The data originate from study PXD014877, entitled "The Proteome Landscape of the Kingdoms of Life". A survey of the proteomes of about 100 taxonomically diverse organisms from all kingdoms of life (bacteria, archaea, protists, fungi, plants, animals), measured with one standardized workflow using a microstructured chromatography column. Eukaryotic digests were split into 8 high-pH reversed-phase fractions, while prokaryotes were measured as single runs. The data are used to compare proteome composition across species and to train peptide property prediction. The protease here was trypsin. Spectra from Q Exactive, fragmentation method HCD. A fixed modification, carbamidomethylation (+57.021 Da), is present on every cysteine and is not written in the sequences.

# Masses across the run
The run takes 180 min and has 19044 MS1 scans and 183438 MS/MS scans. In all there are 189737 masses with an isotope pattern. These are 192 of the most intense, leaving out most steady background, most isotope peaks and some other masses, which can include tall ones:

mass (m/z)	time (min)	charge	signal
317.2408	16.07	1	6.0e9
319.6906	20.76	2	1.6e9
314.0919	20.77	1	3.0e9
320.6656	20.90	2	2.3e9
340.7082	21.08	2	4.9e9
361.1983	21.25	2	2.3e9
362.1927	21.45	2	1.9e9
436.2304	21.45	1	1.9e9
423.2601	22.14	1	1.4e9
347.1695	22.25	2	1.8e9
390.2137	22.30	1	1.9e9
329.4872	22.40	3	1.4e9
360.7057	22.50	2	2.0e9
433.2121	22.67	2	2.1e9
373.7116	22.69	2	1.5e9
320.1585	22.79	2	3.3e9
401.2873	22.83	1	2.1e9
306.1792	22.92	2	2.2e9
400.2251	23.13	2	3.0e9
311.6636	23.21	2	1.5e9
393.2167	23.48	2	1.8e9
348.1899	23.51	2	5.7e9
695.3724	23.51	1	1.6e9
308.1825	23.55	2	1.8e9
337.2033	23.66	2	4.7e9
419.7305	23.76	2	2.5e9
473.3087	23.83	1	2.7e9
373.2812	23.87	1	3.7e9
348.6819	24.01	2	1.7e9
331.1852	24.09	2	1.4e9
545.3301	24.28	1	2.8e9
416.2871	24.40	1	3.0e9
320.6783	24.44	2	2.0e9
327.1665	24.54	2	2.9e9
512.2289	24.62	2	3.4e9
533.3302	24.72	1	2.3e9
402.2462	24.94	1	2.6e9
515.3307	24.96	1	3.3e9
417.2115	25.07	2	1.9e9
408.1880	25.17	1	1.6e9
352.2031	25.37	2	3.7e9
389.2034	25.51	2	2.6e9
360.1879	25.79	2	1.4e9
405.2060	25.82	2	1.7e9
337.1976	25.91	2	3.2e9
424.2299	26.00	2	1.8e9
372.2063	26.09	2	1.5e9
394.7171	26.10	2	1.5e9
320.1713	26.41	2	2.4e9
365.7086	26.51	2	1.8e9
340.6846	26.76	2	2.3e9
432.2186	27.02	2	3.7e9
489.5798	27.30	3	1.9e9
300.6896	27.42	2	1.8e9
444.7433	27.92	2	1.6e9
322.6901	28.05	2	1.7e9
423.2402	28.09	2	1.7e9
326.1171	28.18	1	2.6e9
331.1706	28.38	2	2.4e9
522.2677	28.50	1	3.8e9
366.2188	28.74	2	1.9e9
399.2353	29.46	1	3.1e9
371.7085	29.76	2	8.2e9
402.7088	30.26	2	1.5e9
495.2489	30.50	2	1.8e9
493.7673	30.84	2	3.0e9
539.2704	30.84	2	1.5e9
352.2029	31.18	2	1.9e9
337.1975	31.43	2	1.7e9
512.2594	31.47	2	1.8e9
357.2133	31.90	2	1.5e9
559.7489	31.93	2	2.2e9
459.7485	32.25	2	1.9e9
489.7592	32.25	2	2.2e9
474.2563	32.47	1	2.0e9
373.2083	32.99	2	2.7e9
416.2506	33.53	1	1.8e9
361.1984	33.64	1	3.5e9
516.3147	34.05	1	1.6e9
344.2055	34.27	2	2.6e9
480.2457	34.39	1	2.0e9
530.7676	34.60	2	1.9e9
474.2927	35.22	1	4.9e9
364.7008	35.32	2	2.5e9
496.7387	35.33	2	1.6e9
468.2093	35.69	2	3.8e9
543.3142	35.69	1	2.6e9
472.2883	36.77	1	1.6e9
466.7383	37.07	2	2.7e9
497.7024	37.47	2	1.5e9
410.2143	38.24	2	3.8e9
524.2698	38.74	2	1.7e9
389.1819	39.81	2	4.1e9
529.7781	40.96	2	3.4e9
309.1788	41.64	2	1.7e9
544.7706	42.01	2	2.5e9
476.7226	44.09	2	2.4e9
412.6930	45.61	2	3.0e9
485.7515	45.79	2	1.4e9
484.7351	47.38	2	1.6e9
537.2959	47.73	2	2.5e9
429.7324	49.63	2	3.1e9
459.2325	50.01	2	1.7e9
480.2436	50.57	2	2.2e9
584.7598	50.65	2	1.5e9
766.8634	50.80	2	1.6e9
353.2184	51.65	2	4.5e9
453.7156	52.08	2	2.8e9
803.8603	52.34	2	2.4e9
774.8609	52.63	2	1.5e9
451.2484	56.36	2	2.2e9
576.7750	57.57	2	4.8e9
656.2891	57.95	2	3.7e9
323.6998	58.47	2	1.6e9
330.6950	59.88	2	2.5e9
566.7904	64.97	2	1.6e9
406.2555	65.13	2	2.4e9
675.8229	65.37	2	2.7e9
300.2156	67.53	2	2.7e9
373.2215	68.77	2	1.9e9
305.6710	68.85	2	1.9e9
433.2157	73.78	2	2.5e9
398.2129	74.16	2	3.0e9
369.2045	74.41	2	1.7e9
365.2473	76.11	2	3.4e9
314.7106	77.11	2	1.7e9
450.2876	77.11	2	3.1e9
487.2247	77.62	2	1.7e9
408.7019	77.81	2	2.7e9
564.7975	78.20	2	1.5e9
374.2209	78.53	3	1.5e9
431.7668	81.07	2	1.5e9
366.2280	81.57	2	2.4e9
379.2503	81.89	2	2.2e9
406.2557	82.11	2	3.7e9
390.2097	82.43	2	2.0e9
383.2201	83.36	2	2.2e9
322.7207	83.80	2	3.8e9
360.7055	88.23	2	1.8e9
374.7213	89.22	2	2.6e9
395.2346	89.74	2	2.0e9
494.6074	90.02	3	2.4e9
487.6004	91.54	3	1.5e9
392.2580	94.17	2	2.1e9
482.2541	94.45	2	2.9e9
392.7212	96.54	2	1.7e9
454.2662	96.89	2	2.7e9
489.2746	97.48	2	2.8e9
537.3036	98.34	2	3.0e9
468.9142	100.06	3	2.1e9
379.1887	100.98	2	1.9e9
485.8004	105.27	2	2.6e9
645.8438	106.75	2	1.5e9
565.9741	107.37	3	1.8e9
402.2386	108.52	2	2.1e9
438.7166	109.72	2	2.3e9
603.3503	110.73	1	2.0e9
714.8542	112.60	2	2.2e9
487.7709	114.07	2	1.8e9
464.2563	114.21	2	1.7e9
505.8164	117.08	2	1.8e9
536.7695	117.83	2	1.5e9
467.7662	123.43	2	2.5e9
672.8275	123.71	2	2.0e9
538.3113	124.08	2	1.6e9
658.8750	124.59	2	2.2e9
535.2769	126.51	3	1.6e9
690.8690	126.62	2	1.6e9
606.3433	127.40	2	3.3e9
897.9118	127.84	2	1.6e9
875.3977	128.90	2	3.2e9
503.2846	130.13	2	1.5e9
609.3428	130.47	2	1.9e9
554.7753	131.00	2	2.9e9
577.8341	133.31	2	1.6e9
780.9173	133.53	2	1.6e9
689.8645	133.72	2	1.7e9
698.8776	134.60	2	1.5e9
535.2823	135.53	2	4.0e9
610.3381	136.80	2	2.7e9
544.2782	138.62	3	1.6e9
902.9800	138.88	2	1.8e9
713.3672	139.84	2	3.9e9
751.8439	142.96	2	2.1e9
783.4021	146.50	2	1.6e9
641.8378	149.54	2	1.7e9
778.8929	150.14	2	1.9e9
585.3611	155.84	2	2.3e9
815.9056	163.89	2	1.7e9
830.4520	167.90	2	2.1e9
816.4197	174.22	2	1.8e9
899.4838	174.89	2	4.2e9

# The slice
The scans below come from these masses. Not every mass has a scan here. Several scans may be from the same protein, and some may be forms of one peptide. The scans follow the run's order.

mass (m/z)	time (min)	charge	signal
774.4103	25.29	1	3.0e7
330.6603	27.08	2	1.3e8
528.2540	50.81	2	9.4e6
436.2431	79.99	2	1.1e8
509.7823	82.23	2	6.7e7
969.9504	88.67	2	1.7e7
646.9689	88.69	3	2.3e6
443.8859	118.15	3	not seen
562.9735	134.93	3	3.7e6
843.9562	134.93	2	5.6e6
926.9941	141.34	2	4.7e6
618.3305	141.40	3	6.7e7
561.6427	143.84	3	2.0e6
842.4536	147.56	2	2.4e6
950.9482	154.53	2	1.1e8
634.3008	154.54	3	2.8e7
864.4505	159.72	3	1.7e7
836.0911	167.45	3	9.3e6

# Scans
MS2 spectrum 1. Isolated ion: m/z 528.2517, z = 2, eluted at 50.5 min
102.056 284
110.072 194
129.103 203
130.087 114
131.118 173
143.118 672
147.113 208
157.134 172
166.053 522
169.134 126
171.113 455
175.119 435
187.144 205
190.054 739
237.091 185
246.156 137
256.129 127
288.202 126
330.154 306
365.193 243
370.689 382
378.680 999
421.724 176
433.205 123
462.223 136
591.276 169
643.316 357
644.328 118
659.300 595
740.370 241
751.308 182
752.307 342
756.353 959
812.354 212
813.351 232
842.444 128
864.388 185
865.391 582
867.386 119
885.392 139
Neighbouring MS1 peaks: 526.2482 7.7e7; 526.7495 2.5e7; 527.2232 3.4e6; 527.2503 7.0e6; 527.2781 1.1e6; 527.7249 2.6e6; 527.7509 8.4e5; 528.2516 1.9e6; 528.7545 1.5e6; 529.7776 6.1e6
Peptide matches:
- GLEPPEEER, high
Assigned peaks: 102.056 is imm. E, 143.118 is a(2), 171.113 is b(2), 175.119 is y(1), 330.154 is y(5)++, 378.680 is y(6)++, 433.205 is y(3), 659.300 is y(5), 756.353 is y(6), 867.386 is y(7)-H2O, 885.392 is y(7)

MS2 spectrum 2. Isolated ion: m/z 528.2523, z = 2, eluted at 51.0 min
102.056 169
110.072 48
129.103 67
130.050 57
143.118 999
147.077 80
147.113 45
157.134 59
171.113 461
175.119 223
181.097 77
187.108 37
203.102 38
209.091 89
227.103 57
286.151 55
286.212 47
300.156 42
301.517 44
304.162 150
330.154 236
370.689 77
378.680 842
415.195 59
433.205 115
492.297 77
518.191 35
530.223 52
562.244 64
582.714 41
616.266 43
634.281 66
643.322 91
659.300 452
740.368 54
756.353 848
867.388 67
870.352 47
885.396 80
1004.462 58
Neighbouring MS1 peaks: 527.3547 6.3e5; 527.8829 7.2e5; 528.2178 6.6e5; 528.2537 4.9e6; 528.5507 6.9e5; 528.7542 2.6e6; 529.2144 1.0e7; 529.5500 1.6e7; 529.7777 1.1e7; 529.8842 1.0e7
Same precursor as scan 1. Shared peaks include scan 1's b(2), y(1), y(3), y(5), y(5)++, y(6), y(6)++ and y(7).
Peptide matches:
- GLEPPEEER, very high
Assigned peaks: 102.056 is imm. E, 143.118 is a(2), 171.113 is b(2), 175.119 is y(1), 209.091 is int(EP-H2O), 227.103 is int(EP), 286.151 is y(2)-H2O, 300.156 is b(3), 304.162 is y(2), 330.154 is y(5)++, 378.680 is y(6)++, 415.195 is y(3)-H2O, 433.205 is y(3), 562.244 is y(4), 659.300 is y(5), 756.353 is y(6), 867.388 is y(7)-H2O, 885.396 is y(7)

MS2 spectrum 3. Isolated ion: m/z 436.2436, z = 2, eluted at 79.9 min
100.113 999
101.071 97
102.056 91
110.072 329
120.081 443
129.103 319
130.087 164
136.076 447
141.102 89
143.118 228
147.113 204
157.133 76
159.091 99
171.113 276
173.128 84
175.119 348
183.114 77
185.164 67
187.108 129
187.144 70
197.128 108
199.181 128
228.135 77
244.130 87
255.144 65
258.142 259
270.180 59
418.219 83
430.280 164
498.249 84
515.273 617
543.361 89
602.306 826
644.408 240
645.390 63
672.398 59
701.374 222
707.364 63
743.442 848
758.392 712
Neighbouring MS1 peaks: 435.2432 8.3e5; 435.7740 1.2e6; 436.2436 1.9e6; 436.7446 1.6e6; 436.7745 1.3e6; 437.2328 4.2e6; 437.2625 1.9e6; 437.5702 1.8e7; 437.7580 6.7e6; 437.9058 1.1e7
Peptide matches:
- LGVSPGWR, high
Assigned peaks: 143.118 is a(2), 159.091 is imm. W, 171.113 is b(2), 175.119 is y(1), 187.108 is int(VS), 244.130 is int(GVS), 258.142 is y(4)++, 270.180 is b(3), 418.219 is y(3), 498.249 is y(4)-NH3, 515.273 is y(4), 602.306 is y(5), 701.374 is y(6), 758.392 is y(7)

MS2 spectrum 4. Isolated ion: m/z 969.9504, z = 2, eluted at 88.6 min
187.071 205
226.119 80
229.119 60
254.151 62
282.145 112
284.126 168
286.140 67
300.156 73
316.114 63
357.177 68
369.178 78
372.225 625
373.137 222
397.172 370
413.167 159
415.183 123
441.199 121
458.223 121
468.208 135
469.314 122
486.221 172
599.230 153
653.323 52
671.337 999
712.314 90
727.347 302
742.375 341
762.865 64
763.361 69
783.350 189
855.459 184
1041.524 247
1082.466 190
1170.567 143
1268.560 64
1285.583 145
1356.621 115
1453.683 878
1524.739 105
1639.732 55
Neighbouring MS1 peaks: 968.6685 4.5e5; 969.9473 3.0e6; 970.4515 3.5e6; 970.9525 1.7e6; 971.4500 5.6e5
Peptide matches:
- EGLDAPADEGELAPSDPQK, very high
Assigned peaks: 187.071 is b(2), 226.119 is int(PQ), 229.119 is int(LD), 282.145 is b(3)-H2O, 284.126 is int(DAP), 286.140 is int(GLD), 300.156 is b(3), 316.114 is int(ADE), 357.177 is int(GLDA), 372.225 is y(3), 373.137 is int(ADEG), 397.172 is b(4)-H2O, 413.167 is int(PADE), 415.183 is b(4), 458.223 is a(5), 468.208 is b(5)-H2O, 486.221 is b(5), 599.230 is int(PADEGE), 653.323 is y(6)-H2O, 671.337 is y(6), 727.347 is y(14)++, 742.375 is y(7), 762.865 is y(15)++, 763.361 is y(15)++ iso1, 855.459 is y(8), 1041.524 is y(10), 1170.567 is y(11), 1268.560 is b(13), 1285.583 is y(12), 1356.621 is y(13), 1453.683 is y(14)

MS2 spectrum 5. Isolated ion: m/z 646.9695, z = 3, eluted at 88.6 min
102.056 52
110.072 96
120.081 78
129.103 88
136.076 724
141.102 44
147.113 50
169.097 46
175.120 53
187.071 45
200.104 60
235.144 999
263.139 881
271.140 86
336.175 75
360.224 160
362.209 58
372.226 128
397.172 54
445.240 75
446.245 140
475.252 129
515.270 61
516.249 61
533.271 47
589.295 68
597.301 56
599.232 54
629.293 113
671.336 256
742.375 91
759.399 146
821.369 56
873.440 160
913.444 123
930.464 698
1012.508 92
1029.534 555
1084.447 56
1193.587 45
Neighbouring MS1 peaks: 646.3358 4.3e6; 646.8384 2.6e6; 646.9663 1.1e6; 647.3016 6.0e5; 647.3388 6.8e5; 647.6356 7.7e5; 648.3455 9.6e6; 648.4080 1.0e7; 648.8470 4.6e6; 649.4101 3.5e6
The same neutral mass as scan 4, at another charge and at about the same time. Recurring here: that scan's b(2), y(3), y(6) and y(7).
Peptide matches:
- EGLDAPADEGELAPSDPQK, high
Assigned peaks: 102.056 is a(1), 129.103 is y(1)-H2O, 147.113 is y(1), 187.071 is b(2), 336.175 is y(6)++, 372.226 is y(3), 397.172 is b(4)-H2O, 671.336 is y(6), 742.375 is y(7), 1084.447 is b(11)

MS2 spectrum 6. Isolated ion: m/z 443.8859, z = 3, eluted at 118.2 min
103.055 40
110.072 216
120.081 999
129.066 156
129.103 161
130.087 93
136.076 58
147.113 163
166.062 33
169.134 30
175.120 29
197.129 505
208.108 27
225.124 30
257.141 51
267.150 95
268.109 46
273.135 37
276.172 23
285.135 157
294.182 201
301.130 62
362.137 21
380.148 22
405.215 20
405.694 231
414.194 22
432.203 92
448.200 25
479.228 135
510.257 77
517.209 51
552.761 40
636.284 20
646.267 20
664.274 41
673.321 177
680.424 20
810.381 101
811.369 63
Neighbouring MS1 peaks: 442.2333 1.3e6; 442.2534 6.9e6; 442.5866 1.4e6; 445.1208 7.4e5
Peptide matches: not identified

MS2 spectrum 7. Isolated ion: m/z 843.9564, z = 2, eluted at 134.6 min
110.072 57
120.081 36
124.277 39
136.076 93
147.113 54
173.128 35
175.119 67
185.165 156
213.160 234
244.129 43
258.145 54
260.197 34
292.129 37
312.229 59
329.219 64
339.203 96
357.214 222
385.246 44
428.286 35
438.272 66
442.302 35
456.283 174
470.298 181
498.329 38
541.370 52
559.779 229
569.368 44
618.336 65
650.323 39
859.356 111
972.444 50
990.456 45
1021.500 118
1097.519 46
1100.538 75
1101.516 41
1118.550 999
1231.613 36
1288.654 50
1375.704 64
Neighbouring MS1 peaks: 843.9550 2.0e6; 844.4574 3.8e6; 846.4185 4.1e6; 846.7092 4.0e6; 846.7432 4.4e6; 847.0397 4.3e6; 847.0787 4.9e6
Peptide matches:
- VIVSGLPPSGSW[+3.9949]QDLK, low
- VLVSGLPPSGSW[+3.9949]QDLK, very low
Assigned peaks, assuming the first: 147.113 is y(1), 185.165 is a(2), 213.160 is b(2), 244.129 is int(VSG), 258.145 is int(SGL), 260.197 is y(2), 312.229 is b(3), 357.214 is y(3)-H2O, 428.286 is a(5), 438.272 is b(5)-H2O, 456.283 is b(5), 541.370 is a(6), 559.779 is y(10)++, 569.368 is b(6), 1021.500 is y(9), 1100.538 is y(10)-H2O, 1101.516 is y(10)-NH3, 1118.550 is y(10), 1288.654 is y(12), 1375.704 is y(13)

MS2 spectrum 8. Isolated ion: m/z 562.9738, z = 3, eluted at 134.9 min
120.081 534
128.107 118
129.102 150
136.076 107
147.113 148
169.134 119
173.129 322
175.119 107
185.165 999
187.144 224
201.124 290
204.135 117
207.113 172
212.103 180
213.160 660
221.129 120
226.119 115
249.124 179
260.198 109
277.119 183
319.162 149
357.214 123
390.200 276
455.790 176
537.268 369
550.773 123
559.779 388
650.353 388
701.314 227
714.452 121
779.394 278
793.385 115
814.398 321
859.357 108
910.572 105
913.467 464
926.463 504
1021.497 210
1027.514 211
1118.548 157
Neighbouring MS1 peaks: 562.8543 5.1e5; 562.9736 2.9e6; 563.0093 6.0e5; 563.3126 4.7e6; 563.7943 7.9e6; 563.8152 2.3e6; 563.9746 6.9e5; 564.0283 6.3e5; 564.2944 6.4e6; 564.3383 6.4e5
Peptide matches:
- VIVSGLPPSGSW[+3.9949]QDLK, very low
- VLVSGLPPSGSW[+3.9949]QDLK, very low
Assigned peaks, assuming the first: 129.102 is y(1)-H2O, 147.113 is y(1), 185.165 is a(2), 213.160 is b(2), 260.198 is y(2), 357.214 is y(3)-H2O, 550.773 is y(10)-H2O++, 559.779 is y(10)++, 1021.497 is y(9), 1118.548 is y(10)

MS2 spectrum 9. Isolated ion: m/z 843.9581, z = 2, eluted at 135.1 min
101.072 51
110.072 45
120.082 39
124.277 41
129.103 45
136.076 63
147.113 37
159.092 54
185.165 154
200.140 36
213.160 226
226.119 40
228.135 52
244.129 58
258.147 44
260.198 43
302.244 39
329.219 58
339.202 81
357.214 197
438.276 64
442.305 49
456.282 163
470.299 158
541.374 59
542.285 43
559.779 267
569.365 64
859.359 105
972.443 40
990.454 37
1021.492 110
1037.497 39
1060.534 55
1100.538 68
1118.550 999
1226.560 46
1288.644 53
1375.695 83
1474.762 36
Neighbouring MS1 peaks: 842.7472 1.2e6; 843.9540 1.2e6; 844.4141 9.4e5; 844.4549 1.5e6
Peptide matches:
- VIVSGLPPSGSW[+3.9949]QDLK, low
- VLVSGLPPSGSW[+3.9949]QDLK, very low
Assigned peaks, assuming the first: 101.072 is imm. Q, 129.103 is y(1)-H2O, 147.113 is y(1), 159.092 is imm. W, 185.165 is a(2), 213.160 is b(2), 226.119 is int(VSG-H2O), 244.129 is int(VSG), 258.147 is int(SGL), 260.198 is y(2), 357.214 is y(3)-H2O, 438.276 is b(5)-H2O, 456.282 is b(5), 541.374 is a(6), 559.779 is y(10)++, 569.365 is b(6), 1021.492 is y(9), 1100.538 is y(10)-H2O, 1118.550 is y(10), 1288.644 is y(12), 1375.695 is y(13), 1474.762 is y(14)

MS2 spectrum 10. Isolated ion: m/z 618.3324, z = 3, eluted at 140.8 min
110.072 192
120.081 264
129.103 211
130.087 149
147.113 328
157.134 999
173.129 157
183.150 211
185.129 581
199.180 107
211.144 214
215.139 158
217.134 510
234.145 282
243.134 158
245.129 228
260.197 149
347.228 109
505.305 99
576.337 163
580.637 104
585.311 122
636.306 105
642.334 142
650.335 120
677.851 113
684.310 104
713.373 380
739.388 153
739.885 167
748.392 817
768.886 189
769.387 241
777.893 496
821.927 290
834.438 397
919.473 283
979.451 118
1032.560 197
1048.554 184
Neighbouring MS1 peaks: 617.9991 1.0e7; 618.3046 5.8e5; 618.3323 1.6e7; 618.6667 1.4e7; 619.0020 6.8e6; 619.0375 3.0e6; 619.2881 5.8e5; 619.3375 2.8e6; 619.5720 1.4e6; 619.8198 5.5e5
Peptide matches:
- LPFPVNHGTSSDDLLLK, high
Assigned peaks: 110.072 is imm. H, 120.081 is imm. F, 129.103 is y(1)-H2O, 130.087 is y(1)-NH3, 147.113 is y(1), 183.150 is a(2), 211.144 is b(2), 260.197 is y(2), 580.637 is y(16)+++, 650.335 is y(12)++, 684.310 is b(13)++, 739.388 is y(14)-H2O++, 739.885 is y(14)-NH3++, 748.392 is y(14)++, 821.927 is y(15)++, 1048.554 is y(10)

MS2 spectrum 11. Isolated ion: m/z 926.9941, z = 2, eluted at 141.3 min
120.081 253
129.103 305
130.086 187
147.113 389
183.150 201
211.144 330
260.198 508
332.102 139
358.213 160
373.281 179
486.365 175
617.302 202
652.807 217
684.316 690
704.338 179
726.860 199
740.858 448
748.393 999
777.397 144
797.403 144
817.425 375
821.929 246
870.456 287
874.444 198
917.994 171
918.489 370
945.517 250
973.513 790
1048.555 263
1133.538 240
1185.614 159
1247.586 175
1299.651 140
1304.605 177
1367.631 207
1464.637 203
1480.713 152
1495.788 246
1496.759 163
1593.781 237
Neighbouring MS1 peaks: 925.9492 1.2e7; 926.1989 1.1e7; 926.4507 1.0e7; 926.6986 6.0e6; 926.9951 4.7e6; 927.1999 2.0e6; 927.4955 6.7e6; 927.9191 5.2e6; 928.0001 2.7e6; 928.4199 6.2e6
The same neutral mass as scan 10, at another charge. The peaks in common include scan 10's b(2), b(13)++, y(1), y(2), y(10), y(14)++ and y(15)++.
Peptide matches:
- LPFPVNHGTSSDDLLLK, very high
Assigned peaks: 120.081 is imm. F, 129.103 is y(1)-H2O, 130.086 is y(1)-NH3, 147.113 is y(1), 183.150 is a(2), 211.144 is b(2), 260.198 is y(2), 358.213 is b(3), 373.281 is y(3), 486.365 is y(4), 684.316 is b(13)++, 740.858 is b(14)++, 748.393 is y(14)++, 797.403 is b(15)++, 821.929 is y(15)++, 870.456 is y(16)++, 917.994 is precursor-H2O++, 918.489 is precursor-NH3++, 973.513 is y(9)-H2O, 1048.555 is y(10), 1185.614 is y(11), 1299.651 is y(12), 1367.631 is b(13), 1480.713 is b(14), 1495.788 is y(14), 1593.781 is b(15)

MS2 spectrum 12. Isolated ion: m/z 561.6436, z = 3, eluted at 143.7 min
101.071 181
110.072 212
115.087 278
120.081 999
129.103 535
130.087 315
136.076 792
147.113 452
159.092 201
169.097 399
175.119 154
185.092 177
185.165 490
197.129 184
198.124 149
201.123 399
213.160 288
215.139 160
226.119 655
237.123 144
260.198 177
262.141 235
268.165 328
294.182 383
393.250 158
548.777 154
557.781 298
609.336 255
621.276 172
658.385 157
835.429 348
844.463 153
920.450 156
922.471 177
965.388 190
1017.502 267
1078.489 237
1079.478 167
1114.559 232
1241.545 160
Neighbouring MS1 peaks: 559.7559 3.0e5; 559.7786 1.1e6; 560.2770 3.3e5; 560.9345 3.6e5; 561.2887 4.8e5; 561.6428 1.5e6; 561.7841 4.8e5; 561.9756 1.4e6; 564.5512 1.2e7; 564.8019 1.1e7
Peptide matches:
- VIVSGLPPSGSWQDLK, moderate
- VLVSGLPPSGSWQDLK, very low
Assigned peaks, assuming the first: 101.071 is imm. Q, 129.103 is y(1)-H2O, 130.087 is y(1)-NH3, 147.113 is y(1), 159.092 is imm. W, 185.165 is a(2), 213.160 is b(2), 260.198 is y(2), 268.165 is int(GLP), 548.777 is y(10)-H2O++, 557.781 is y(10)++, 920.450 is y(8), 1017.502 is y(9), 1114.559 is y(10)

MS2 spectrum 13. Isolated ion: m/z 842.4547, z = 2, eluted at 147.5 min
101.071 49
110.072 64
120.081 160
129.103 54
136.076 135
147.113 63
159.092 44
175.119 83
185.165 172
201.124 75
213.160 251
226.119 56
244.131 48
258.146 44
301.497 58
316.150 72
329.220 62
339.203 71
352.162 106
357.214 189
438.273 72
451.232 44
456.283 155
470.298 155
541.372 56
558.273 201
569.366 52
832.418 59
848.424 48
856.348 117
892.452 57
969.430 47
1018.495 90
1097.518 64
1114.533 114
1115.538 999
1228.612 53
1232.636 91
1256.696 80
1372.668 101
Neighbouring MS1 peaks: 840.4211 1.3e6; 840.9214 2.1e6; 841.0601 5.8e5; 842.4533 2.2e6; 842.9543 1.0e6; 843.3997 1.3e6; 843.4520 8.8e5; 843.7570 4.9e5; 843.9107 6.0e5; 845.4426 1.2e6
Peptide matches:
- VIVSGLPPSGSWQ[+0.9840]DLK, low
- VLVSGLPPSGSWQ[+0.9840]DLK, very low
Assigned peaks, assuming the first: 129.103 is y(1)-H2O, 147.113 is y(1), 159.092 is imm. W, 185.165 is a(2), 213.160 is b(2), 226.119 is int(VSG-H2O), 244.131 is int(VSG), 258.146 is int(SGL), 357.214 is y(3)-H2O, 438.273 is b(5)-H2O, 456.283 is b(5), 541.372 is a(6), 558.273 is y(10)++, 569.366 is b(6), 1097.518 is y(10)-H2O, 1115.538 is y(10), 1228.612 is y(11), 1372.668 is y(13)

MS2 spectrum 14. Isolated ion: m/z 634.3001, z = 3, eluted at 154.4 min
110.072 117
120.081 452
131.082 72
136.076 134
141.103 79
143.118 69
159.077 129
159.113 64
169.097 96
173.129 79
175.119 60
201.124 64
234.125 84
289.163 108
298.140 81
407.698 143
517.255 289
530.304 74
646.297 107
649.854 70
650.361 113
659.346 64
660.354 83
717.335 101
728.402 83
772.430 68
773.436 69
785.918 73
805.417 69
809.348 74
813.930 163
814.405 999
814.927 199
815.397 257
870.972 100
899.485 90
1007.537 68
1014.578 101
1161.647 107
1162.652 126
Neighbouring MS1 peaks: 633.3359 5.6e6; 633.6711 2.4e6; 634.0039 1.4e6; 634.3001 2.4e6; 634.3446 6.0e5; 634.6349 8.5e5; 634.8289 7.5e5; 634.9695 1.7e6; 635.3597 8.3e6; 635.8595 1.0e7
Peptide matches:
- QATFEYSFIPAEPMGGR, high
Assigned peaks: 120.081 is imm. F, 136.076 is imm. Y, 175.119 is y(1), 289.163 is y(3), 298.140 is int(PAE), 407.698 is y(8)++, 517.255 is y(5), 646.297 is y(6), 717.335 is y(7), 809.348 is b(7)-H2O

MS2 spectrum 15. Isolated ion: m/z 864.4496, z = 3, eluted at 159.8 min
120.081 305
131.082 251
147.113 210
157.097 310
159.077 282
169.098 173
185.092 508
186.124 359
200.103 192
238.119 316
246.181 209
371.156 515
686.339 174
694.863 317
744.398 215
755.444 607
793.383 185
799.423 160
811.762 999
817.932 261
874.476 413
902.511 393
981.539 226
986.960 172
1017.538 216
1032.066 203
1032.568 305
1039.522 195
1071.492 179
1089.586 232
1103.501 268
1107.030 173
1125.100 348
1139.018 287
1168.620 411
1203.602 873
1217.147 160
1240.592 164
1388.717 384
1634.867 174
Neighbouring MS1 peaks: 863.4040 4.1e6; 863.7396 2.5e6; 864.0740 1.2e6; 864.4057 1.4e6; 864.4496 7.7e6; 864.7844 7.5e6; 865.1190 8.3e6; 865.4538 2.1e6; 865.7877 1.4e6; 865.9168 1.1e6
Peptide matches: no peptide assigned

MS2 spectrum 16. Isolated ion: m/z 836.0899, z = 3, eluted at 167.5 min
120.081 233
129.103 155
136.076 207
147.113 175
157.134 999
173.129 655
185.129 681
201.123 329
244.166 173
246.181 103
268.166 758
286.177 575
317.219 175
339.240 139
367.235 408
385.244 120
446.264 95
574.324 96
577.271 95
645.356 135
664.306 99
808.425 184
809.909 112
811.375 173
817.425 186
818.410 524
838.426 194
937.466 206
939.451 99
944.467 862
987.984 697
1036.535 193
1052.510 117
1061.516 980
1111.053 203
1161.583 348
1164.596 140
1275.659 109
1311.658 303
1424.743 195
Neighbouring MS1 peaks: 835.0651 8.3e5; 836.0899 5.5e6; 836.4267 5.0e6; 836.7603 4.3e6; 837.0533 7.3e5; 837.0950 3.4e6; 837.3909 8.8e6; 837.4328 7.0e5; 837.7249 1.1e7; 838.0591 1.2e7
Peptide matches: none found

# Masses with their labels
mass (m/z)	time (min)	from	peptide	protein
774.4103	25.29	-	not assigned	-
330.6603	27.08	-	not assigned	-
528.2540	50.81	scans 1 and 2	GLEPPEEER	DNMT3A
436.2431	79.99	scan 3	LGVSPGWR	UCH-L1
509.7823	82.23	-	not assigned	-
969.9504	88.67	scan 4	EGLDAPADEGELAPSDPQK	DNMT3A
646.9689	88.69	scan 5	EGLDAPADEGELAPSDPQK	DNMT3A
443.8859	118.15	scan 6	not assigned	-
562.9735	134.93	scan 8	VIVSGLPPSGSW[+3.9949]QDLK (only a guess)	SRSF1 (or a close relative), if the peptide is right
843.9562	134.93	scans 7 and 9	VIVSGLPPSGSW[+3.9949]QDLK (uncertain)	SRSF1 (or a close relative), if the peptide is right
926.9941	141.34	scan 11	LPFPVNHGTSSDDLLLK	UCH-L1
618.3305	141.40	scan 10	LPFPVNHGTSSDDLLLK	UCH-L1
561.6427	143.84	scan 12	VIVSGLPPSGSWQDLK (I or L uncertain)	SRSF1 (or a close relative)
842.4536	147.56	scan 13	VIVSGLPPSGSWQ[+0.9840]DLK (uncertain)	SRSF1 (or a close relative), if the peptide is right
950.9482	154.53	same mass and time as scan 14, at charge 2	QATFEYSFIPAEPMGGR	SSR1
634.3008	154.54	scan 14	QATFEYSFIPAEPMGGR	SSR1
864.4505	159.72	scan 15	not assigned	-
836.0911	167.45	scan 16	not assigned	-

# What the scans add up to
- Scans 1, 2, 4 and 5: 2 peptides of DNA (cytosine-5)-methyltransferase 3A (DNMT3A, Q4W5Z4). These scans cover residues 83-101 and 386-394 of its 877 residues.
- Scans 3, 10 and 11: 2 peptides of Ubiquitin carboxyl-terminal hydrolase (UCH-L1, A1IMF0). These scans cover residues 20-27 and 180-196 of its 224 residues.